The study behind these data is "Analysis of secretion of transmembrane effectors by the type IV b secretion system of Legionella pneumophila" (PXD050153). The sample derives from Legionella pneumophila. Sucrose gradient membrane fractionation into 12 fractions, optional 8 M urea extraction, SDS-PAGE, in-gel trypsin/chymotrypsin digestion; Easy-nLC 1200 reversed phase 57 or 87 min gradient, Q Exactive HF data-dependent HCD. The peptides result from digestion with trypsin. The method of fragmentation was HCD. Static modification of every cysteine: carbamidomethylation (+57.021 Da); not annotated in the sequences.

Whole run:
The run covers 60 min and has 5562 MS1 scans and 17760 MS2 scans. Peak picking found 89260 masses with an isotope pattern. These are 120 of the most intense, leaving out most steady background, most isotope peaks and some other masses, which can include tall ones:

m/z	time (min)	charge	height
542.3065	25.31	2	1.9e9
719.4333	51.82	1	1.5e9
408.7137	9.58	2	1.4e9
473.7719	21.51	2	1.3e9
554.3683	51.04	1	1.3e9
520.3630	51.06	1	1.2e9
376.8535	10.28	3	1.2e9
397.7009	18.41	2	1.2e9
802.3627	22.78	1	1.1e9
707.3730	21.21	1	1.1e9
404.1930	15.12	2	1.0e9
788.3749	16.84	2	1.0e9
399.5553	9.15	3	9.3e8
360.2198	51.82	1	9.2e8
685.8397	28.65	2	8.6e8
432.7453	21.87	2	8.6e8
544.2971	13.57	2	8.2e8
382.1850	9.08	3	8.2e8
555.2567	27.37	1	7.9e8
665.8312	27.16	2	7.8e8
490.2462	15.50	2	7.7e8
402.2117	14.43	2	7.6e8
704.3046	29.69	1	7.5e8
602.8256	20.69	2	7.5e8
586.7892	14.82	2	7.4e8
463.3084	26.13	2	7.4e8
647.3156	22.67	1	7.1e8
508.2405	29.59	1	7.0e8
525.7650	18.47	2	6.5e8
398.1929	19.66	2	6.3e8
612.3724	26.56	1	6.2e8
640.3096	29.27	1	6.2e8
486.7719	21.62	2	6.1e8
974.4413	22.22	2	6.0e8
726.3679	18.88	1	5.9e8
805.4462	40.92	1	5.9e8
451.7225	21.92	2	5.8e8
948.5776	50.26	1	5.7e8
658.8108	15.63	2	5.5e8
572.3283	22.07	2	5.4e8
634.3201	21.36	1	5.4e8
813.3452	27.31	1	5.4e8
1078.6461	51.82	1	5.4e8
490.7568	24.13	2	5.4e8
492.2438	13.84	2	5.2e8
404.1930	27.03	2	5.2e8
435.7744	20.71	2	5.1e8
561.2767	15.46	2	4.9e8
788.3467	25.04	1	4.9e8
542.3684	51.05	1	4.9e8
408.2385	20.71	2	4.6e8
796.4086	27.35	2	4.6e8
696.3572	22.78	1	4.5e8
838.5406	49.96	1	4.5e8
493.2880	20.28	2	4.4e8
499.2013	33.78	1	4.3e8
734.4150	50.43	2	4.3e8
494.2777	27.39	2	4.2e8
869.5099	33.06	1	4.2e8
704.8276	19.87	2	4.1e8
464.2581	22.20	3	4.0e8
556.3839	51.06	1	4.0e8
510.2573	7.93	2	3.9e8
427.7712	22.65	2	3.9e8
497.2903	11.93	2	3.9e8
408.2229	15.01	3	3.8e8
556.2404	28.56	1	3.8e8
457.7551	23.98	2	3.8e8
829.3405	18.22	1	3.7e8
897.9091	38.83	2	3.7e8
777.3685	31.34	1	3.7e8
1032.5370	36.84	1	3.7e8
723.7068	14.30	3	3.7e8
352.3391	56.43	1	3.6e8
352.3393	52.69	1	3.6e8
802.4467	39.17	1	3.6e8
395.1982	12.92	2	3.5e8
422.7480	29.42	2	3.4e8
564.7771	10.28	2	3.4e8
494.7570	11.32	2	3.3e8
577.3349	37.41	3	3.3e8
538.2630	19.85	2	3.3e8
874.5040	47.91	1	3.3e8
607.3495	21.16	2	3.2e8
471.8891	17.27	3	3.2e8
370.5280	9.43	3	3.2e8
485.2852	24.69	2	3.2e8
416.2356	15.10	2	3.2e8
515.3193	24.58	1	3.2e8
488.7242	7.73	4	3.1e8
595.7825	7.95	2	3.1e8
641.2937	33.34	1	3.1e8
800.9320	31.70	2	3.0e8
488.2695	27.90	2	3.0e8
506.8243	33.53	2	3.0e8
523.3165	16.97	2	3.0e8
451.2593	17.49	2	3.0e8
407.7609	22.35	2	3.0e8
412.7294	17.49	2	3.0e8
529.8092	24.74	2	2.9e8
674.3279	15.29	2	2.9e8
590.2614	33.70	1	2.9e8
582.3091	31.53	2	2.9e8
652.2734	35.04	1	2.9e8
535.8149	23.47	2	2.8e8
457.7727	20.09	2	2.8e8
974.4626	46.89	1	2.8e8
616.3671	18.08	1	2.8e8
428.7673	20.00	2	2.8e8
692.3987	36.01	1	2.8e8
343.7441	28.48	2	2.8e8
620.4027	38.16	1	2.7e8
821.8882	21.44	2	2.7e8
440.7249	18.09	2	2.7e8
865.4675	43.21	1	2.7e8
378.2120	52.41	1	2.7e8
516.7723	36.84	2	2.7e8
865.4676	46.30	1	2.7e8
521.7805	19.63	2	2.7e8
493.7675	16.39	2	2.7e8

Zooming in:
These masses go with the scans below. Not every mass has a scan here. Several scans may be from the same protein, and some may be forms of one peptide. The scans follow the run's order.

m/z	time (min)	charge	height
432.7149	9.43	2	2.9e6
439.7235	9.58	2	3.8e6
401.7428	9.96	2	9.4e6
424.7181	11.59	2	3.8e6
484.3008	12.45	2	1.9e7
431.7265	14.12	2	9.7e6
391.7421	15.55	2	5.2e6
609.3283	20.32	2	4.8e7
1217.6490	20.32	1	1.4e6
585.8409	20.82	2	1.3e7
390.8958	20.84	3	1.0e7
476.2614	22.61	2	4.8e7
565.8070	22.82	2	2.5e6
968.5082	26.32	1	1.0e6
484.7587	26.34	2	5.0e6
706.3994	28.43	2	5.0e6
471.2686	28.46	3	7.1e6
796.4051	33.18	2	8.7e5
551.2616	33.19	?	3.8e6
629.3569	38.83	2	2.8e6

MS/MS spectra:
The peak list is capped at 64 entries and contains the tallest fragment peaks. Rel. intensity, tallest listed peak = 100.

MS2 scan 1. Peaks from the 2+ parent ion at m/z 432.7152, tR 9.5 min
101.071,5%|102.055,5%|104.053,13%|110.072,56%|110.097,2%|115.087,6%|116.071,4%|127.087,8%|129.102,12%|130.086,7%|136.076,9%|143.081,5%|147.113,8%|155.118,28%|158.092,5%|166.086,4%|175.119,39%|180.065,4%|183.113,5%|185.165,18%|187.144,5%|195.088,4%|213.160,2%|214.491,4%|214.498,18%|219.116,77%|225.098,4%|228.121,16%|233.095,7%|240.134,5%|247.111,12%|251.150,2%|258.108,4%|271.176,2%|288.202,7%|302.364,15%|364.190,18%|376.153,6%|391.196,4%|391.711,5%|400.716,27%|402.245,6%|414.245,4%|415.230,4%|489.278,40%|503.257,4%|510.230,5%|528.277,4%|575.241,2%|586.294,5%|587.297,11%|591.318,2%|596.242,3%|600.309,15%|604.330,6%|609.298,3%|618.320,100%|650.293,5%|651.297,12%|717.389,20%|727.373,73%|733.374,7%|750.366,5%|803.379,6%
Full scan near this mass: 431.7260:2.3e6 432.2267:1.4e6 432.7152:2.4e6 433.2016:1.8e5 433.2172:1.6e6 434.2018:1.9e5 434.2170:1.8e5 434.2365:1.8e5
Possible peptides:
* M(+15.99)VESNLR (confidence 99%)
Peaks accounted for:
101.071,5% (?)|102.055,5% (immonium E)|104.053,13% (immonium M)|110.072,56% (?)|110.097,2% (?)|115.087,6% (?)|116.071,4% (?)|127.087,8% (?)|129.102,12% (?)|130.086,7% (?)|136.076,9% (?)|143.081,5% (?)|147.113,8% (?)|155.118,28% (?)|158.092,5% (y_1-NH3)|166.086,4% (?)|175.119,39% (y_1)|180.065,4% (?)|183.113,5% (b_2-CH4SO)|185.165,18% (?)|187.144,5% (?)|195.088,4% (?)|213.160,2% (?)|214.491,4% (?)|214.498,18% (?)|219.116,77% (a_2)|225.098,4% (?)|228.121,16% (?)|233.095,7% (?)|240.134,5% (?)|247.111,12% (b_2)|251.150,2% (?)|258.108,4% (?)|271.176,2% (y_2-NH3)|288.202,7% (y_2)|302.364,15% (?)|364.190,18% (?)|376.153,6% (b_3)|391.196,4% (?)|391.711,5% (?)|400.716,27% (prec-CH4SO++)|402.245,6% (y_3)|414.245,4% (?)|415.230,4% (?)|489.278,40% (y_4)|503.257,4% (?)|510.230,5% (?)|528.277,4% (?)|575.241,2% (?)|586.294,5% (?)|587.297,11% (?)|591.318,2% (?)|596.242,3% (?)|600.309,15% (y_5-H2O)|604.330,6% (?)|609.298,3% (?)|618.320,100% (y_5)|650.293,5% (?)|651.297,12% (?)|717.389,20% (y_6)|727.373,73% (?)|733.374,7% (?)|750.366,5% (?)|803.379,6% (?)

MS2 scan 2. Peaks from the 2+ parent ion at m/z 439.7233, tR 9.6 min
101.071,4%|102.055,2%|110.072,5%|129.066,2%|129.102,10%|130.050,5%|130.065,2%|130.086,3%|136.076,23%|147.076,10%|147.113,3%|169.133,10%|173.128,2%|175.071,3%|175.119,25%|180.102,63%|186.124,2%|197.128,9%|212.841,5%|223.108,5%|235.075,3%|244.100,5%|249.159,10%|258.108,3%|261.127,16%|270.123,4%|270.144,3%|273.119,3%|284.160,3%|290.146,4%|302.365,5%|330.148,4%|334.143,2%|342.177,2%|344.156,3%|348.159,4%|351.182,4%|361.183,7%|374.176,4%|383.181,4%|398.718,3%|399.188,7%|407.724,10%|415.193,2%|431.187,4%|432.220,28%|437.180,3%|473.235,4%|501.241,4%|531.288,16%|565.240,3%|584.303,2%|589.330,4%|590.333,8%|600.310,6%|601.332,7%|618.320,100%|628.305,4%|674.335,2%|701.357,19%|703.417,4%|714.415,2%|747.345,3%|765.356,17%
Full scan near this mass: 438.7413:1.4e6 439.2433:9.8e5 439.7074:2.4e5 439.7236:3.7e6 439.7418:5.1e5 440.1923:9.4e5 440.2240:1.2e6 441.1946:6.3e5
Possible peptides:
* IM(+15.99)SVAADR (confidence 99%)
Peaks accounted for:
101.071,4% (?)|102.055,2% (?)|110.072,5% (?)|129.066,2% (?)|129.102,10% (?)|130.050,5% (?)|130.065,2% (?)|130.086,3% (?)|136.076,23% (?)|147.076,10% (?)|147.113,3% (?)|169.133,10% (?)|173.128,2% (?)|175.071,3% (?)|175.119,25% (y_1)|180.102,63% (?)|186.124,2% (?)|197.128,9% (b_2-CH4SO)|212.841,5% (?)|223.108,5% (?)|235.075,3% (M(+15.99)S internal)|244.100,5% (?)|249.159,10% (?)|258.108,3% (AAD internal)|261.127,16% (b_2)|270.123,4% (?)|270.144,3% (?)|273.119,3% (y_2-NH3)|284.160,3% (b_3-CH4SO)|290.146,4% (y_2)|302.365,5% (?)|330.148,4% (b_3-H2O)|334.143,2% (M(+15.99)SV internal)|342.177,2% (?)|344.156,3% (y_3-NH3)|348.159,4% (b_3)|351.182,4% (y_7-CH4SO++)|361.183,7% (y_3)|374.176,4% (y_7-H2O++)|383.181,4% (y_7++)|398.718,3% (?)|399.188,7% (?)|407.724,10% (prec-CH4SO++)|415.193,2% (y_4-NH3)|431.187,4% (?)|432.220,28% (y_4)|437.180,3% (?)|473.235,4% (?)|501.241,4% (?)|531.288,16% (y_5)|565.240,3% (?)|584.303,2% (?)|589.330,4% (?)|590.333,8% (?)|600.310,6% (y_6-H2O)|601.332,7% (?)|618.320,100% (y_6)|628.305,4% (?)|674.335,2% (?)|701.357,19% (y_7-CH4SO)|703.417,4% (?)|714.415,2% (?)|747.345,3% (y_7-H2O)|765.356,17% (y_7)

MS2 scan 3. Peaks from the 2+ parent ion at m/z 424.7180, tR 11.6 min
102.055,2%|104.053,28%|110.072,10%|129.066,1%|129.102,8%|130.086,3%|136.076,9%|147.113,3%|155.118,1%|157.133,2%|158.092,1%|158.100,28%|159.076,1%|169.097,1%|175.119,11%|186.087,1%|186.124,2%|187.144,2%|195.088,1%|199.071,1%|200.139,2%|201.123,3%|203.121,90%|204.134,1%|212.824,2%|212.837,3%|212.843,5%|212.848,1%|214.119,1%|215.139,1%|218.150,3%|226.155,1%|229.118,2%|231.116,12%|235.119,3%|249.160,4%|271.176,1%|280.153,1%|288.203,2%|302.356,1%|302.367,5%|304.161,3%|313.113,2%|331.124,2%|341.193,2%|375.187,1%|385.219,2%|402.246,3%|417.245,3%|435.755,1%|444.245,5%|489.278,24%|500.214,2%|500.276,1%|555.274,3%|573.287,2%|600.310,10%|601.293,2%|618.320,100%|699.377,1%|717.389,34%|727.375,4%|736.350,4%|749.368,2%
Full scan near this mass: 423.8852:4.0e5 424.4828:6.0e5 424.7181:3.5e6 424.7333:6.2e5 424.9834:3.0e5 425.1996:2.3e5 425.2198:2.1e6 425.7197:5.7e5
Compared with scan 1, the neutral mass is about 15.99 Da lighter. Shared peaks include that scan's y_1, y_2, y_3, y_4, y_5 and y_6. Shifted by that mass: that scan's b_2 to 231.116.
Possible peptides:
* MVESNLR (confidence 99%)
Peaks accounted for:
102.055,2% (immonium E)|104.053,28% (immonium M)|110.072,10% (?)|129.066,1% (?)|129.102,8% (?)|130.086,3% (?)|136.076,9% (?)|147.113,3% (?)|155.118,1% (?)|157.133,2% (?)|158.092,1% (y_1-NH3)|158.100,28% (?)|159.076,1% (?)|169.097,1% (?)|175.119,11% (y_1)|186.087,1% (?)|186.124,2% (?)|187.144,2% (?)|195.088,1% (?)|199.071,1% (?)|200.139,2% (?)|201.123,3% (VE-CO internal)|203.121,90% (a_2)|204.134,1% (?)|212.824,2% (?)|212.837,3% (?)|212.843,5% (?)|212.848,1% (?)|214.119,1% (?)|215.139,1% (?)|218.150,3% (?)|226.155,1% (?)|229.118,2% (VE internal)|231.116,12% (b_2)|235.119,3% (?)|249.160,4% (?)|271.176,1% (y_2-NH3)|280.153,1% (?)|288.203,2% (y_2)|302.356,1% (?)|302.367,5% (?)|304.161,3% (?)|313.113,2% (ESN-H2O internal)|331.124,2% (ESN internal)|341.193,2% (?)|375.187,1% (?)|385.219,2% (y_3-NH3)|402.246,3% (y_3)|417.245,3% (?)|435.755,1% (?)|444.245,5% (?)|489.278,24% (y_4)|500.214,2% (?)|500.276,1% (?)|555.274,3% (?)|573.287,2% (?)|600.310,10% (y_5-H2O)|601.293,2% (y_5-NH3)|618.320,100% (y_5)|699.377,1% (y_6-H2O)|717.389,34% (y_6)|727.375,4% (?)|736.350,4% (?)|749.368,2% (?)

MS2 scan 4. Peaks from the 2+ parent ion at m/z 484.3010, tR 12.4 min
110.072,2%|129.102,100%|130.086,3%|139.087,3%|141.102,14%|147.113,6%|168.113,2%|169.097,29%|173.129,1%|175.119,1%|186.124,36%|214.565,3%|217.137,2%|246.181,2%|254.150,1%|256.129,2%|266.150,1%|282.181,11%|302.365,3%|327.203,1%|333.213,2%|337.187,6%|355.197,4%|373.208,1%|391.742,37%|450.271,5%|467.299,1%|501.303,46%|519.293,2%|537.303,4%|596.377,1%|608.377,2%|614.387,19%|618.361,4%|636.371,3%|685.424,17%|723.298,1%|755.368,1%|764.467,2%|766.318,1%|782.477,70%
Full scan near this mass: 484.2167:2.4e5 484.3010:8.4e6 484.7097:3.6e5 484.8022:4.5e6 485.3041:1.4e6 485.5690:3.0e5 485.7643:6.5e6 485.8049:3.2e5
Possible peptides:
* GKPALPASVK (confidence 99%)
Peaks accounted for:
110.072,2% (?)|129.102,100% (y_1-H2O)|130.086,3% (y_1-NH3)|139.087,3% (?)|141.102,14% (?)|147.113,6% (y_1)|168.113,2% (b_2-H2O)|169.097,29% (b_2-NH3)|173.129,1% (?)|175.119,1% (?)|186.124,36% (b_2)|214.565,3% (?)|217.137,2% (?)|246.181,2% (y_2)|254.150,1% (?)|256.129,2% (PAS internal)|266.150,1% (b_3-NH3)|282.181,11% (PAL internal)|302.365,3% (?)|327.203,1% (?)|333.213,2% (y_3)|337.187,6% (b_4-NH3)|355.197,4% (PASV internal)|373.208,1% (?)|391.742,37% (y_8++)|450.271,5% (b_5-NH3)|467.299,1% (b_5)|501.303,46% (y_5)|519.293,2% (?)|537.303,4% (PALPAS internal)|596.377,1% (y_6-H2O)|608.377,2% (?)|614.387,19% (y_6)|618.361,4% (b_7-NH3)|636.371,3% (?)|685.424,17% (y_7)|723.298,1% (?)|755.368,1% (?)|764.467,2% (y_8-H2O)|766.318,1% (?)|782.477,70% (y_8)

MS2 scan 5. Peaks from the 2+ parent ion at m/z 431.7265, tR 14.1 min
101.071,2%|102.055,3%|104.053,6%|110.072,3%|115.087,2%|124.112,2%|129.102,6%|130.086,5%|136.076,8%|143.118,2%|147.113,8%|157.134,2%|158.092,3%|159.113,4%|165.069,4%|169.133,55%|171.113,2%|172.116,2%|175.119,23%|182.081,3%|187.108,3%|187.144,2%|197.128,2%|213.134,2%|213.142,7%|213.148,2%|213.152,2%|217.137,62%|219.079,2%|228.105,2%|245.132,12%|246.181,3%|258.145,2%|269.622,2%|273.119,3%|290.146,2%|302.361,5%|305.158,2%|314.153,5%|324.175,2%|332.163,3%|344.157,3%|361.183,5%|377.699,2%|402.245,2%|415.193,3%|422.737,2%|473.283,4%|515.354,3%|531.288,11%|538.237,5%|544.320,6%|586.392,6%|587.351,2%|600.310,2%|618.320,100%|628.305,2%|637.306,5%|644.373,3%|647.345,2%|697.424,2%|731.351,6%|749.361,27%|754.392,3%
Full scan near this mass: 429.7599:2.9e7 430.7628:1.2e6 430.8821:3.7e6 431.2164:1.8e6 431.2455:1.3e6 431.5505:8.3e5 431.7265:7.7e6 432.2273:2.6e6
Compared with scan 2, this peptide measures about 15.99 Da lighter. Recurring here: scan 2's y_1, y_2, y_3, y_5 and y_6. Shifted by that mass: that scan's b_2 to 245.132, b_3 to 332.163, y_7 to 749.361.
Possible peptides:
* IMSVAADR (confidence 99%)
Peaks accounted for:
101.071,2% (?)|102.055,3% (?)|104.053,6% (immonium M)|110.072,3% (?)|115.087,2% (?)|124.112,2% (?)|129.102,6% (?)|130.086,5% (?)|136.076,8% (?)|143.118,2% (VA-CO internal)|147.113,8% (?)|157.134,2% (?)|158.092,3% (y_1-NH3)|159.113,4% (SV-CO internal)|165.069,4% (?)|169.133,55% (?)|171.113,2% (VA internal)|172.116,2% (?)|175.119,23% (y_1)|182.081,3% (?)|187.108,3% (SV internal)|187.144,2% (?)|197.128,2% (?)|213.134,2% (?)|213.142,7% (?)|213.148,2% (?)|213.152,2% (?)|217.137,62% (a_2)|219.079,2% (MS internal)|228.105,2% (?)|245.132,12% (b_2)|246.181,3% (?)|258.145,2% (SVA internal)|269.622,2% (?)|273.119,3% (y_2-NH3)|290.146,2% (y_2)|302.361,5% (?)|305.158,2% (?)|314.153,5% (b_3-H2O)|324.175,2% (?)|332.163,3% (b_3)|344.157,3% (y_3-NH3)|361.183,5% (y_3)|377.699,2% (?)|402.245,2% (?)|415.193,3% (y_4-NH3)|422.737,2% (?)|473.283,4% (?)|515.354,3% (?)|531.288,11% (y_5)|538.237,5% (?)|544.320,6% (?)|586.392,6% (?)|587.351,2% (?)|600.310,2% (y_6-H2O)|618.320,100% (y_6)|628.305,2% (?)|637.306,5% (?)|644.373,3% (?)|647.345,2% (?)|697.424,2% (?)|731.351,6% (y_7-H2O)|749.361,27% (y_7)|754.392,3% (?)

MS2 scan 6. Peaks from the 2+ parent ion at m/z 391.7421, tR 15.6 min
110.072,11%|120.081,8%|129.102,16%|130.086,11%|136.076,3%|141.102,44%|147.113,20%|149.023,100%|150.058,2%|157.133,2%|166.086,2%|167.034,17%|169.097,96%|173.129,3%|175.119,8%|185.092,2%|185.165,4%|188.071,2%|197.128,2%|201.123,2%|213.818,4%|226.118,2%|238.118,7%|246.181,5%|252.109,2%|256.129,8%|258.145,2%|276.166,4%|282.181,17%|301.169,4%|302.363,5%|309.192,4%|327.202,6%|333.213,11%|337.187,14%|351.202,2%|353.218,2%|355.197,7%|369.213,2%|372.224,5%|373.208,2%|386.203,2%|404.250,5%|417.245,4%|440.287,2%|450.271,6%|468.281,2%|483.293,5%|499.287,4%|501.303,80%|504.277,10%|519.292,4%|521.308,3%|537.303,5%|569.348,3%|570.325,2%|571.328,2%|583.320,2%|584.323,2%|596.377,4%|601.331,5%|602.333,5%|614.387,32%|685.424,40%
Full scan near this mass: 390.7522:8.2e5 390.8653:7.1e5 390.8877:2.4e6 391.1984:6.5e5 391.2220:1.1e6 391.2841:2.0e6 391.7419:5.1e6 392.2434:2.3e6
Against scan 4, the neutral mass is about 185.12 Da lighter. Shared peaks include scan 4's y_1, y_2, y_3, y_5, y_6 and y_7. Shifted by that mass: scan 4's b_5 to 282.181 (b_3 here).
Possible peptides:
* PALPASVK (confidence 99%)
Peaks accounted for:
110.072,11% (?)|120.081,8% (?)|129.102,16% (y_1-H2O)|130.086,11% (y_1-NH3)|136.076,3% (?)|141.102,44% (a_2)|147.113,20% (y_1)|149.023,100% (?)|150.058,2% (?)|157.133,2% (?)|166.086,2% (?)|167.034,17% (?)|169.097,96% (b_2)|173.129,3% (?)|175.119,8% (?)|185.092,2% (?)|185.165,4% (?)|188.071,2% (?)|197.128,2% (?)|201.123,2% (?)|213.818,4% (?)|226.118,2% (?)|238.118,7% (PAS-H2O internal)|246.181,5% (y_2)|252.109,2% (?)|256.129,8% (PAS internal)|258.145,2% (ASV internal)|276.166,4% (?)|282.181,17% (b_3)|301.169,4% (?)|302.363,5% (?)|309.192,4% (?)|327.202,6% (?)|333.213,11% (y_3)|337.187,14% (?)|351.202,2% (?)|353.218,2% (ALPA internal)|355.197,7% (PASV internal)|369.213,2% (LPAS internal)|372.224,5% (?)|373.208,2% (?)|386.203,2% (?)|404.250,5% (y_4)|417.245,4% (?)|440.287,2% (?)|450.271,6% (b_5)|468.281,2% (?)|483.293,5% (y_5-H2O)|499.287,4% (?)|501.303,80% (y_5)|504.277,10% (?)|519.292,4% (b_6-H2O)|521.308,3% (?)|537.303,5% (b_6)|569.348,3% (?)|570.325,2% (?)|571.328,2% (?)|583.320,2% (?)|584.323,2% (?)|596.377,4% (y_6-H2O)|601.331,5% (?)|602.333,5% (?)|614.387,32% (y_6)|685.424,40% (y_7)

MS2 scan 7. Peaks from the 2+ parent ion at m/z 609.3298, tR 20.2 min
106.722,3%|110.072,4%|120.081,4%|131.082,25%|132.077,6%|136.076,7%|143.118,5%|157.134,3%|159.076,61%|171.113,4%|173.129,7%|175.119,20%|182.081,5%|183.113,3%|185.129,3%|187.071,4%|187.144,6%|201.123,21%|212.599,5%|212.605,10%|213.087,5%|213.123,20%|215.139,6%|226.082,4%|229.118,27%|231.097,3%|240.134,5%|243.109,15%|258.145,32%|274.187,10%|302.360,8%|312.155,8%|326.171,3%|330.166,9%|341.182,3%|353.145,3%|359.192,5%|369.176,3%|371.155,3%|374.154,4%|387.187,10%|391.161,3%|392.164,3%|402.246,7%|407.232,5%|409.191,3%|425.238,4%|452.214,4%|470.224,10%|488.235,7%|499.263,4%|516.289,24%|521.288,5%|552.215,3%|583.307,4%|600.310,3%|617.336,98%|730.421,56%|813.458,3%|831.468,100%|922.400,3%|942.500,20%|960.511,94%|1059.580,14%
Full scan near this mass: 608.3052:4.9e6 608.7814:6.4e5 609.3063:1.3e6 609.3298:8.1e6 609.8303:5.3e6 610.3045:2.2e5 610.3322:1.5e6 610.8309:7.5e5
Possible peptides:
* SAVETITNQVR (confidence 99%)
Peaks accounted for:
106.722,3% (?)|110.072,4% (?)|120.081,4% (?)|131.082,25% (a_2)|132.077,6% (?)|136.076,7% (?)|143.118,5% (AV-CO internal)|157.134,3% (?)|159.076,61% (b_2)|171.113,4% (AV internal)|173.129,7% (?)|175.119,20% (y_1)|182.081,5% (?)|183.113,3% (?)|185.129,3% (?)|187.071,4% (?)|187.144,6% (TI-CO internal)|201.123,21% (VE-CO internal)|212.599,5% (?)|212.605,10% (?)|213.087,5% (ET-H2O internal)|213.123,20% (?)|215.139,6% (TI internal)|226.082,4% (?)|229.118,27% (VE internal)|231.097,3% (ET internal)|240.134,5% (b_3-H2O)|243.109,15% (NQ internal)|258.145,32% (b_3)|274.187,10% (y_2)|302.360,8% (?)|312.155,8% (VET-H2O internal)|326.171,3% (?)|330.166,9% (VET internal)|341.182,3% (?)|353.145,3% (?)|359.192,5% (a_4)|369.176,3% (b_4-H2O)|371.155,3% (?)|374.154,4% (?)|387.187,10% (b_4)|391.161,3% (?)|392.164,3% (?)|402.246,7% (y_3)|407.232,5% (y_7-H2O++)|409.191,3% (?)|425.238,4% (?)|452.214,4% (?)|470.224,10% (b_5-H2O)|488.235,7% (b_5)|499.263,4% (y_4-NH3)|516.289,24% (y_4)|521.288,5% (y_9-H2O++)|552.215,3% (?)|583.307,4% (b_6-H2O)|600.310,3% (y_5-NH3)|617.336,98% (y_5)|730.421,56% (y_6)|813.458,3% (y_7-H2O)|831.468,100% (y_7)|922.400,3% (?)|942.500,20% (y_8-H2O)|960.511,94% (y_8)|1059.580,14% (y_9)

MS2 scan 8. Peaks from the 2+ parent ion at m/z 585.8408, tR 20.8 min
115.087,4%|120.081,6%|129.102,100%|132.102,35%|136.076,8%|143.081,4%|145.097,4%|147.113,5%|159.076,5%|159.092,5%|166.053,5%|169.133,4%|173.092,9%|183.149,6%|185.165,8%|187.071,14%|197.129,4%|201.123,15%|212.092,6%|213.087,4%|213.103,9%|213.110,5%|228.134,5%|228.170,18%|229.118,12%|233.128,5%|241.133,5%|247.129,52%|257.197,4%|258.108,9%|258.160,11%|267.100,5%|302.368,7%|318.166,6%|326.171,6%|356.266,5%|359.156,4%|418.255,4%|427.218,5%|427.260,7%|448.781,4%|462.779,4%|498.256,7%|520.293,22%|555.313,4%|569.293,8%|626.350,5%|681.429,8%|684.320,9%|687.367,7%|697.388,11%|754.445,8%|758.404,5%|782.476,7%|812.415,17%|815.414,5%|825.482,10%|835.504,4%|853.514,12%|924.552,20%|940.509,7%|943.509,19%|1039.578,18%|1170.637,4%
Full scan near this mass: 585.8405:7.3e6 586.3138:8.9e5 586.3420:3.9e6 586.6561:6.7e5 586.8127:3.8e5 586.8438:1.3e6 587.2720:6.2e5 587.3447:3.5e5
Possible peptides:
* VKKPDLTAADL (confidence 99%)
Peaks accounted for:
115.087,4% (?)|120.081,6% (?)|129.102,100% (?)|132.102,35% (y_1)|136.076,8% (?)|143.081,4% (?)|145.097,4% (?)|147.113,5% (?)|159.076,5% (?)|159.092,5% (?)|166.053,5% (?)|169.133,4% (?)|173.092,9% (?)|183.149,6% (?)|185.165,8% (?)|187.071,14% (?)|197.129,4% (?)|201.123,15% (?)|212.092,6% (?)|213.087,4% (?)|213.103,9% (?)|213.110,5% (?)|228.134,5% (?)|228.170,18% (b_2)|229.118,12% (y_2-H2O)|233.128,5% (?)|241.133,5% (?)|247.129,52% (y_2)|257.197,4% (?)|258.108,9% (AAD internal)|258.160,11% (?)|267.100,5% (?)|302.368,7% (?)|318.166,6% (y_3)|326.171,6% (PDL internal)|356.266,5% (b_3)|359.156,4% (TAAD internal)|418.255,4% (b_8-H2O++)|427.218,5% (PDLT internal)|427.260,7% (b_8++)|448.781,4% (?)|462.779,4% (b_9++)|498.256,7% (PDLTA internal)|520.293,22% (b_10++)|555.313,4% (?)|569.293,8% (PDLTAA internal)|626.350,5% (?)|681.429,8% (b_6)|684.320,9% (?)|687.367,7% (?)|697.388,11% (?)|754.445,8% (?)|758.404,5% (?)|782.476,7% (b_7)|812.415,17% (?)|815.414,5% (y_8)|825.482,10% (?)|835.504,4% (b_8-H2O)|853.514,12% (b_8)|924.552,20% (b_9)|940.509,7% (?)|943.509,19% (y_9)|1039.578,18% (b_10)|1170.637,4% (?)

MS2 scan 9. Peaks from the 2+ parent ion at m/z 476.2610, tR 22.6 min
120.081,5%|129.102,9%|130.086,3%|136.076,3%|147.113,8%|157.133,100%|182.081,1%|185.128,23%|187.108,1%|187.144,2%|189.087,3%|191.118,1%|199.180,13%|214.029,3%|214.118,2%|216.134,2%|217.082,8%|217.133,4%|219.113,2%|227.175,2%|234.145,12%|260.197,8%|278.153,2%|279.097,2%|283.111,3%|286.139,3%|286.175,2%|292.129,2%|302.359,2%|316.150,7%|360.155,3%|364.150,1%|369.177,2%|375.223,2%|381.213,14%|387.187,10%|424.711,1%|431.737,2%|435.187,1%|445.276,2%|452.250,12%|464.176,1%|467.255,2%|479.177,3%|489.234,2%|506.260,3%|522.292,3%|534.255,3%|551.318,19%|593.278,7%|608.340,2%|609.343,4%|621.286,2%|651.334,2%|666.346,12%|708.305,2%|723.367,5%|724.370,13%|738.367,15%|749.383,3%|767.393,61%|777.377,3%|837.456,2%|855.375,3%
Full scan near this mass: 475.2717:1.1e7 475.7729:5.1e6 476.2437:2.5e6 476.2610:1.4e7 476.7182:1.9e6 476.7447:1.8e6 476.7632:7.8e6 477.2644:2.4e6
Possible peptides:
* AITDVAFSK (confidence 99%)
Peaks accounted for:
120.081,5% (immonium F)|129.102,9% (y_1-H2O)|130.086,3% (y_1-NH3)|136.076,3% (?)|147.113,8% (y_1)|157.133,100% (a_2)|182.081,1% (?)|185.128,23% (b_2)|187.108,1% (?)|187.144,2% (?)|189.087,3% (TD-CO internal)|191.118,1% (AF-CO internal)|199.180,13% (?)|214.029,3% (?)|214.118,2% (?)|216.134,2% (y_2-H2O)|217.082,8% (TD internal)|217.133,4% (?)|219.113,2% (AF internal)|227.175,2% (?)|234.145,12% (y_2)|260.197,8% (?)|278.153,2% (?)|279.097,2% (?)|283.111,3% (?)|286.139,3% (DVA internal)|286.175,2% (b_3)|292.129,2% (?)|302.359,2% (?)|316.150,7% (TDV internal)|360.155,3% (?)|364.150,1% (?)|369.177,2% (?)|375.223,2% (?)|381.213,14% (y_3)|387.187,10% (TDVA internal)|424.711,1% (?)|431.737,2% (y_8-H2O++)|435.187,1% (?)|445.276,2% (?)|452.250,12% (y_4)|464.176,1% (?)|467.255,2% (prec-H2O++)|479.177,3% (?)|489.234,2% (?)|506.260,3% (?)|522.292,3% (?)|534.255,3% (?)|551.318,19% (y_5)|593.278,7% (?)|608.340,2% (?)|609.343,4% (?)|621.286,2% (?)|651.334,2% (?)|666.346,12% (y_6)|708.305,2% (?)|723.367,5% (?)|724.370,13% (?)|738.367,15% (?)|749.383,3% (y_7-H2O)|767.393,61% (y_7)|777.377,3% (?)|837.456,2% (?)|855.375,3% (?)

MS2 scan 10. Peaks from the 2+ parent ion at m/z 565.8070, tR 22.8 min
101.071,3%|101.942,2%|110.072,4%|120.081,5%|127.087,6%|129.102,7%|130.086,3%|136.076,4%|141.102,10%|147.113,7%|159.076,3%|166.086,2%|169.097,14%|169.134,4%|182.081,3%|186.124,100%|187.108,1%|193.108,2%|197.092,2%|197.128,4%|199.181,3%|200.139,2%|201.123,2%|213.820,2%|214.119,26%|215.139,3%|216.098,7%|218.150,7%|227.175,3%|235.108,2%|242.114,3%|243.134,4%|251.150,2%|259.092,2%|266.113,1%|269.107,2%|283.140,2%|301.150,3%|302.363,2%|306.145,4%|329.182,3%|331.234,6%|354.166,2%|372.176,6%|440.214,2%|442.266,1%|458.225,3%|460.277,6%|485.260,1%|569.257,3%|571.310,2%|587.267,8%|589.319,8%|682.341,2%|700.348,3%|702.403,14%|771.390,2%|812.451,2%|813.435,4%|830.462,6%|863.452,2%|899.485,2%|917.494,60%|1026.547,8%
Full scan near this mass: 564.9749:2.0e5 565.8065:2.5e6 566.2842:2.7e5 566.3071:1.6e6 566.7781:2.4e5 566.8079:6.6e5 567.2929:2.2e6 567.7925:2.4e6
Possible peptides:
* NVSQLEEIAK (confidence 99%)
Peaks accounted for:
101.071,3% (immonium Q)|101.942,2% (?)|110.072,4% (?)|120.081,5% (?)|127.087,6% (?)|129.102,7% (y_1-H2O)|130.086,3% (y_1-NH3)|136.076,4% (?)|141.102,10% (?)|147.113,7% (y_1)|159.076,3% (?)|166.086,2% (?)|169.097,14% (VS-H2O internal)|169.134,4% (?)|182.081,3% (?)|186.124,100% (a_2)|187.108,1% (VS internal)|193.108,2% (?)|197.092,2% (b_2-NH3)|197.128,4% (?)|199.181,3% (?)|200.139,2% (y_2-H2O)|201.123,2% (y_2-NH3)|213.820,2% (?)|214.119,26% (b_2)|215.139,3% (LE-CO internal)|216.098,7% (SQ internal)|218.150,7% (y_2)|227.175,3% (?)|235.108,2% (?)|242.114,3% (?)|243.134,4% (LE internal)|251.150,2% (?)|259.092,2% (EE internal)|266.113,1% (?)|269.107,2% (?)|283.140,2% (b_3-H2O)|301.150,3% (b_3)|302.363,2% (?)|306.145,4% (?)|329.182,3% (SQL internal)|331.234,6% (y_3)|354.166,2% (LEE-H2O internal)|372.176,6% (LEE internal)|440.214,2% (?)|442.266,1% (y_4-H2O)|458.225,3% (SQLE internal)|460.277,6% (y_4)|485.260,1% (LEEI internal)|569.257,3% (?)|571.310,2% (y_5-H2O)|587.267,8% (?)|589.319,8% (y_5)|682.341,2% (?)|700.348,3% (?)|702.403,14% (y_6)|771.390,2% (?)|812.451,2% (y_7-H2O)|813.435,4% (y_7-NH3)|830.462,6% (y_7)|863.452,2% (?)|899.485,2% (y_8-H2O)|917.494,60% (y_8)|1026.547,8% (?)

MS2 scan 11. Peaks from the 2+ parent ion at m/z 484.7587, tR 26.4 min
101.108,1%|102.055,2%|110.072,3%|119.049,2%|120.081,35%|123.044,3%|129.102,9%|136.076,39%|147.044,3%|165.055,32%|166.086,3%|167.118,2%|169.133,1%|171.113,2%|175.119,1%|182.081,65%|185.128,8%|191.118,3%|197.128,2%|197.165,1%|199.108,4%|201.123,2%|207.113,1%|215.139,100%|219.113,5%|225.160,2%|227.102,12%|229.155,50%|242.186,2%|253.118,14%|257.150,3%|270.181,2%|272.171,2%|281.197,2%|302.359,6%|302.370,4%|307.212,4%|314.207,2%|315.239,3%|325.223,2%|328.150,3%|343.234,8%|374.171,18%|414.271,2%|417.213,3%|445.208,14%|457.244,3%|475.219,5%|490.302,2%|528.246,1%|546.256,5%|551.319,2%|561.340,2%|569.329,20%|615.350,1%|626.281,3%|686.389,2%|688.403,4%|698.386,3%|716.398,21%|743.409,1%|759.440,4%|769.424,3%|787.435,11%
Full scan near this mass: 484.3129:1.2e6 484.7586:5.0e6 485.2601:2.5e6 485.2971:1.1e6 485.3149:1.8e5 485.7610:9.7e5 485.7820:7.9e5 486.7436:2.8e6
Possible peptides:
* KITPEFAY (confidence 98%)
Peaks accounted for:
101.108,1% (a_1)|102.055,2% (immonium E)|110.072,3% (?)|119.049,2% (?)|120.081,35% (immonium F)|123.044,3% (?)|129.102,9% (?)|136.076,39% (immonium Y)|147.044,3% (?)|165.055,32% (?)|166.086,3% (?)|167.118,2% (?)|169.133,1% (?)|171.113,2% (TP-CO internal)|175.119,1% (?)|182.081,65% (y_1)|185.128,8% (?)|191.118,3% (FA-CO internal)|197.128,2% (IT-H2O internal)|197.165,1% (?)|199.108,4% (TP internal)|201.123,2% (?)|207.113,1% (?)|215.139,100% (IT internal)|219.113,5% (FA internal)|225.160,2% (b_2-NH3)|227.102,12% (PE internal)|229.155,50% (?)|242.186,2% (b_2)|253.118,14% (y_2)|257.150,3% (?)|270.181,2% (?)|272.171,2% (?)|281.197,2% (?)|302.359,6% (?)|302.370,4% (?)|307.212,4% (?)|314.207,2% (?)|315.239,3% (a_3)|325.223,2% (b_3-H2O)|328.150,3% (TPE internal)|343.234,8% (b_3)|374.171,18% (PEF internal)|414.271,2% (?)|417.213,3% (?)|445.208,14% (PEFA internal)|457.244,3% (?)|475.219,5% (TPEF internal)|490.302,2% (?)|528.246,1% (?)|546.256,5% (?)|551.319,2% (b_5-H2O)|561.340,2% (?)|569.329,20% (b_5)|615.350,1% (?)|626.281,3% (y_5)|686.389,2% (?)|688.403,4% (a_6)|698.386,3% (b_6-H2O)|716.398,21% (b_6)|743.409,1% (?)|759.440,4% (a_7)|769.424,3% (b_7-H2O)|787.435,11% (b_7)

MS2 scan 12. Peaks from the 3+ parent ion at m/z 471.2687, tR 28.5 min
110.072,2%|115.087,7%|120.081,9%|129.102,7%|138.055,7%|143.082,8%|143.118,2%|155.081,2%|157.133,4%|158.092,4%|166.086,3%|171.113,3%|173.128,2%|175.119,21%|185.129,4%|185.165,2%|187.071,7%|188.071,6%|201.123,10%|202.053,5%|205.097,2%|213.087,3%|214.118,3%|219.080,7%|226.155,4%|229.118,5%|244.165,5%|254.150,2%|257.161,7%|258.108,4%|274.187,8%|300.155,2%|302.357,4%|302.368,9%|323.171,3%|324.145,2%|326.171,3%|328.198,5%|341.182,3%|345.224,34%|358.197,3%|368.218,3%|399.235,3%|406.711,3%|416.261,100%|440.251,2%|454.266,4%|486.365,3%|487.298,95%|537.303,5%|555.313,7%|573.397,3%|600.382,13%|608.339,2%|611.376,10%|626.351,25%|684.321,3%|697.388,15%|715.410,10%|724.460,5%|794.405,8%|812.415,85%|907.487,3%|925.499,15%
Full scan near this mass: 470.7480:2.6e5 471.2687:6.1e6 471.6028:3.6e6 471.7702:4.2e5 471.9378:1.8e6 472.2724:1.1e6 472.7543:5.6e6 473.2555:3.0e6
Possible peptides:
* KPDLTAADLAAAVR (confidence 99%)
Peaks accounted for:
110.072,2% (?)|115.087,7% (AA-CO internal)|120.081,9% (?)|129.102,7% (?)|138.055,7% (?)|143.082,8% (AA internal)|143.118,2% (AV-CO internal)|155.081,2% (?)|157.133,4% (LA-CO internal)|158.092,4% (y_1-NH3)|166.086,3% (?)|171.113,3% (AV internal)|173.128,2% (?)|175.119,21% (y_1)|185.129,4% (LA internal)|185.165,2% (?)|187.071,7% (AD internal)|188.071,6% (?)|201.123,10% (DL-CO internal)|202.053,5% (?)|205.097,2% (?)|213.087,3% (PD internal)|214.118,3% (AAA internal)|219.080,7% (?)|226.155,4% (b_2)|229.118,5% (DL internal)|244.165,5% (?)|254.150,2% (?)|257.161,7% (y_2-NH3)|258.108,4% (AAD internal)|274.187,8% (y_2)|300.155,2% (ADL internal)|302.357,4% (?)|302.368,9% (?)|323.171,3% (b_3-H2O)|324.145,2% (?)|326.171,3% (PDL internal)|328.198,5% (y_3-NH3)|341.182,3% (b_3)|345.224,34% (y_3)|358.197,3% (?)|368.218,3% (?)|399.235,3% (y_4-NH3)|406.711,3% (b_8++)|416.261,100% (y_4)|440.251,2% (?)|454.266,4% (b_4)|486.365,3% (?)|487.298,95% (y_5)|537.303,5% (b_5-H2O)|555.313,7% (b_5)|573.397,3% (?)|600.382,13% (y_6)|608.339,2% (b_6-H2O)|611.376,10% (?)|626.351,25% (b_6)|684.321,3% (?)|697.388,15% (b_7)|715.410,10% (y_7)|724.460,5% (?)|794.405,8% (b_8-H2O)|812.415,85% (b_8)|907.487,3% (b_9-H2O)|925.499,15% (b_9)

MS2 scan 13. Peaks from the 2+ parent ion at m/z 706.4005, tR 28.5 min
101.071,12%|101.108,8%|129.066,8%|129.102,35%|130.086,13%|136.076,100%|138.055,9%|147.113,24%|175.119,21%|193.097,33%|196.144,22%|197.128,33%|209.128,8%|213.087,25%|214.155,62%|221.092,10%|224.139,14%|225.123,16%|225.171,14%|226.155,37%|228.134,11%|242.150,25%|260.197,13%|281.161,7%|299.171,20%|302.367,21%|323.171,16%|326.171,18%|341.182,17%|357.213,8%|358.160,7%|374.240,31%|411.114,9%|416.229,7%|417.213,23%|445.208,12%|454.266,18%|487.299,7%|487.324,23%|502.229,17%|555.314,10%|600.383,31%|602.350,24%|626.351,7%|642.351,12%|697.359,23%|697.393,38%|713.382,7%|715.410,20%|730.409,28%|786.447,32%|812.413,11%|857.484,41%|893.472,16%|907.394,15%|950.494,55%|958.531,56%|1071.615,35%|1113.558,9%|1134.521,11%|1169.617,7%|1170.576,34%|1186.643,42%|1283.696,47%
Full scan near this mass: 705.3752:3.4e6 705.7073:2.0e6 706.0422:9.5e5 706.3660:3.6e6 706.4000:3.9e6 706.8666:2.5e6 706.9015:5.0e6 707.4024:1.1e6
The same neutral mass as scan 12, in a different charge state and at about the same time. Shared peaks include that scan's b_5, b_6, b_7, b_8, y_1, y_5, y_6 and y_7.
Possible peptides:
* KPDLTAADLAAAVR (confidence 99%)
Peaks accounted for:
101.071,12% (?)|101.108,8% (a_1)|129.066,8% (?)|129.102,35% (?)|130.086,13% (?)|136.076,100% (?)|138.055,9% (?)|147.113,24% (?)|175.119,21% (y_1)|193.097,33% (?)|196.144,22% (?)|197.128,33% (?)|209.128,8% (b_2-NH3)|213.087,25% (?)|214.155,62% (?)|221.092,10% (?)|224.139,14% (?)|225.123,16% (?)|225.171,14% (?)|226.155,37% (b_2)|228.134,11% (?)|242.150,25% (AAV internal)|260.197,13% (?)|281.161,7% (?)|299.171,20% (?)|302.367,21% (?)|323.171,16% (b_3-H2O)|326.171,18% (PDL internal)|341.182,17% (b_3)|357.213,8% (LTAA internal)|358.160,7% (?)|374.240,31% (?)|411.114,9% (?)|416.229,7% (?)|417.213,23% (?)|445.208,12% (?)|454.266,18% (b_4)|487.299,7% (y_5)|487.324,23% (?)|502.229,17% (?)|555.314,10% (b_5)|600.383,31% (y_6)|602.350,24% (?)|626.351,7% (b_6)|642.351,12% (y_13++)|697.359,23% (?)|697.393,38% (b_7)|713.382,7% (?)|715.410,20% (y_7)|730.409,28% (?)|786.447,32% (y_8)|812.413,11% (b_8)|857.484,41% (y_9)|893.472,16% (?)|907.394,15% (?)|950.494,55% (?)|958.531,56% (y_10)|1071.615,35% (y_11)|1113.558,9% (?)|1134.521,11% (?)|1169.617,7% (y_12-NH3)|1170.576,34% (?)|1186.643,42% (y_12)|1283.696,47% (y_13)

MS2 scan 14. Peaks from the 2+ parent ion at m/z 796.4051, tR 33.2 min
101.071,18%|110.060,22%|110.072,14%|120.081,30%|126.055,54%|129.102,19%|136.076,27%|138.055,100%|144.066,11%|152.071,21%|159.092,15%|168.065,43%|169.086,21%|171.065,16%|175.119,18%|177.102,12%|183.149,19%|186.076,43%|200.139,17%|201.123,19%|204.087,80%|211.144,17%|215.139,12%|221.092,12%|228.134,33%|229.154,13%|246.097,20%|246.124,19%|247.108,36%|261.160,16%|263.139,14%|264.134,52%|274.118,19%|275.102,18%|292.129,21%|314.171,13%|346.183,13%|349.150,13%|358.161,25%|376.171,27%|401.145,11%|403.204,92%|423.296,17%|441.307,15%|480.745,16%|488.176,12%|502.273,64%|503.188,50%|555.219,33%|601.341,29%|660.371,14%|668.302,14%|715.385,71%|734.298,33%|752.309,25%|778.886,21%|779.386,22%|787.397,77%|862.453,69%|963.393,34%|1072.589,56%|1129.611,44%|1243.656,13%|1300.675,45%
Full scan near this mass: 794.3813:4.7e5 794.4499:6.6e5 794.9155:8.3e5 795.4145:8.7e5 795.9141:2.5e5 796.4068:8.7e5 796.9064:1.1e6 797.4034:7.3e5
Possible peptides:
* QYGNGPLFNVVGGNR (confidence 99%)
Peaks accounted for:
101.071,18% (a_1)|110.060,22% (?)|110.072,14% (?)|120.081,30% (immonium F)|126.055,54% (?)|129.102,19% (?)|136.076,27% (immonium Y)|138.055,100% (?)|144.066,11% (?)|152.071,21% (?)|159.092,15% (?)|168.065,43% (?)|169.086,21% (?)|171.065,16% (?)|175.119,18% (y_1)|177.102,12% (?)|183.149,19% (PL-CO internal)|186.076,43% (?)|200.139,17% (?)|201.123,19% (?)|204.087,80% (?)|211.144,17% (PL internal)|215.139,12% (?)|221.092,12% (YG internal)|228.134,33% (?)|229.154,13% (?)|246.097,20% (?)|246.124,19% (?)|247.108,36% (?)|261.160,16% (LF internal)|263.139,14% (?)|264.134,52% (a_2)|274.118,19% (b_2-H2O)|275.102,18% (b_2-NH3)|292.129,21% (b_2)|314.171,13% (?)|346.183,13% (y_3)|349.150,13% (b_3)|358.161,25% (?)|376.171,27% (?)|401.145,11% (?)|403.204,92% (y_4)|423.296,17% (?)|441.307,15% (?)|480.745,16% (?)|488.176,12% (?)|502.273,64% (y_5)|503.188,50% (b_5-NH3)|555.219,33% (?)|601.341,29% (y_6)|660.371,14% (?)|668.302,14% (?)|715.385,71% (y_7)|734.298,33% (?)|752.309,25% (?)|778.886,21% (?)|779.386,22% (?)|787.397,77% (prec-H2O++)|862.453,69% (y_8)|963.393,34% (?)|1072.589,56% (y_10)|1129.611,44% (y_11)|1243.656,13% (y_12)|1300.675,45% (y_13)

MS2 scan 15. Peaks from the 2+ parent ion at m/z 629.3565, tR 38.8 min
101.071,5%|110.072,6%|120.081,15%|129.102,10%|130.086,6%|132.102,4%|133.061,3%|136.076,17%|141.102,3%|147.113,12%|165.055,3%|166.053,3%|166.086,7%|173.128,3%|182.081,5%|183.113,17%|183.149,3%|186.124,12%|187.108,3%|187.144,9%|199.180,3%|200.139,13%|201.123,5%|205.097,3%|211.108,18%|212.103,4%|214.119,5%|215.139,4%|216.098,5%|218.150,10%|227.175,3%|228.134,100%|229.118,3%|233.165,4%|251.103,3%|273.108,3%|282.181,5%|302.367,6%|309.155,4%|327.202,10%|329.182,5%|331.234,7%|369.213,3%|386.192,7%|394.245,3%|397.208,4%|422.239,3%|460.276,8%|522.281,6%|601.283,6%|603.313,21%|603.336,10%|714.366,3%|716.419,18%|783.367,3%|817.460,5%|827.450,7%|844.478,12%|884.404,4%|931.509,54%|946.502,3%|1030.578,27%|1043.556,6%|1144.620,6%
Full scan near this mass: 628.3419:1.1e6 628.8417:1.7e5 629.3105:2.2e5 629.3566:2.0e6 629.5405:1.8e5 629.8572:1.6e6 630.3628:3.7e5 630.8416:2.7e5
Against scan 10, this peptide measures about 127.10 Da heavier. Shared peaks include that scan's y_1, y_2, y_3 and y_4. Shifted by that mass: that scan's y_5 to 716.419 (y_6 here).
Possible peptides:
* LNVSQLE(+14.02)EIAK (confidence 85%)
Peaks accounted for:
101.071,5% (immonium Q)|110.072,6% (?)|120.081,15% (?)|129.102,10% (y_1-H2O)|130.086,6% (y_1-NH3)|132.102,4% (?)|133.061,3% (?)|136.076,17% (?)|141.102,3% (?)|147.113,12% (y_1)|165.055,3% (?)|166.053,3% (?)|166.086,7% (?)|173.128,3% (?)|182.081,5% (?)|183.113,17% (?)|183.149,3% (?)|186.124,12% (NV-CO internal)|187.108,3% (VS internal)|187.144,9% (?)|199.180,3% (?)|200.139,13% (a_2)|201.123,5% (y_2-NH3)|205.097,3% (?)|211.108,18% (b_2-NH3)|212.103,4% (?)|214.119,5% (NV internal)|215.139,4% (?)|216.098,5% (SQ internal)|218.150,10% (y_2)|227.175,3% (?)|228.134,100% (b_2)|229.118,3% (?)|233.165,4% (?)|251.103,3% (?)|273.108,3% (E(+14.02)E internal)|282.181,5% (?)|302.367,6% (?)|309.155,4% (?)|327.202,10% (b_3)|329.182,5% (SQL internal)|331.234,7% (y_3)|369.213,3% (?)|386.192,7% (LE(+14.02)E internal)|394.245,3% (?)|397.208,4% (b_4-NH3)|422.239,3% (?)|460.276,8% (y_4)|522.281,6% (?)|601.283,6% (?)|603.313,21% (?)|603.336,10% (y_5)|714.366,3% (?)|716.419,18% (y_6)|783.367,3% (?)|817.460,5% (?)|827.450,7% (y_7-NH3)|844.478,12% (y_7)|884.404,4% (?)|931.509,54% (y_8)|946.502,3% (?)|1030.578,27% (y_9)|1043.556,6% (?)|1144.620,6% (y_10)

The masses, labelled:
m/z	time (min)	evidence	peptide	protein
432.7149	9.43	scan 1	M(+15.99)VESNLR	Membrane-associated HD superfamily hydrolase (A0AAN5PI07)
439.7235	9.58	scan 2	IM(+15.99)SVAADR	Cytochrome b (A0AAQ2I444)
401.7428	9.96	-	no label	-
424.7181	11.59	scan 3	MVESNLR	Membrane-associated HD superfamily hydrolase (A0AAN5PI07)
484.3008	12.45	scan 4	GKPALPASVK	Cytochrome b (A0AAQ2I444)
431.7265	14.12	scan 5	IMSVAADR	Cytochrome b (A0AAQ2I444)
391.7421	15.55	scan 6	PALPASVK	Cytochrome b (A0AAQ2I444)
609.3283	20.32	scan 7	SAVETITNQVR	Membrane-associated HD superfamily hydrolase (A0AAN5PI07)
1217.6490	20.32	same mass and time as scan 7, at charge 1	SAVETITNQVR	Membrane-associated HD superfamily hydrolase (A0AAN5PI07)
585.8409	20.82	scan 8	VKKPDLTAADL	rplK
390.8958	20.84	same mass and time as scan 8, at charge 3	VKKPDLTAADL	rplK
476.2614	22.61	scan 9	AITDVAFSK	Autotransporter outer membrane beta-barrel domain-containing protein (A0AAN5PZF5)
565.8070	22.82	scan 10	NVSQLEEIAK	rplK
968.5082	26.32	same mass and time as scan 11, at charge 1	KITPEFAY	Autotransporter outer membrane beta-barrel domain-containing protein (A0AAN5PZF5)
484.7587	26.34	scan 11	KITPEFAY	Autotransporter outer membrane beta-barrel domain-containing protein (A0AAN5PZF5)
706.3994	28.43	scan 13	KPDLTAADLAAAVR	rplK
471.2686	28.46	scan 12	KPDLTAADLAAAVR	rplK
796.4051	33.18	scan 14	QYGNGPLFNVVGGNR	Membrane-associated HD superfamily hydrolase (A0AAN5PI07)
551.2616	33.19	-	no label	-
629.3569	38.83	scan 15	LNVSQLE(+14.02)EIAK	rplK

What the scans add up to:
- Scans 1, 3, 7 and 14: 3 peptides of Membrane-associated HD superfamily hydrolase (JBJ86_11815, A0AAN5PI07). These scans cover residues 44-50, 143-153 and 253-267 of its 507 residues.
- Scans 2, 4, 5 and 6: 3 peptides of Cytochrome b (O6C86_15920, A0AAQ2I444). These scans cover residues 71-80 and 107-114 of its 182 residues.
- Scans 8, 10, 12, 13 and 15: 4 peptides of Large ribosomal subunit protein uL11 (rplK, Q5ZYQ4). These scans cover residues 101-127 of its 144 residues.
- Scans 9 and 11: 2 peptides of Autotransporter outer membrane beta-barrel domain-containing protein (JBK99_00990, A0AAN5PZF5). These scans cover residues 49-56 and 164-172 of its 329 residues.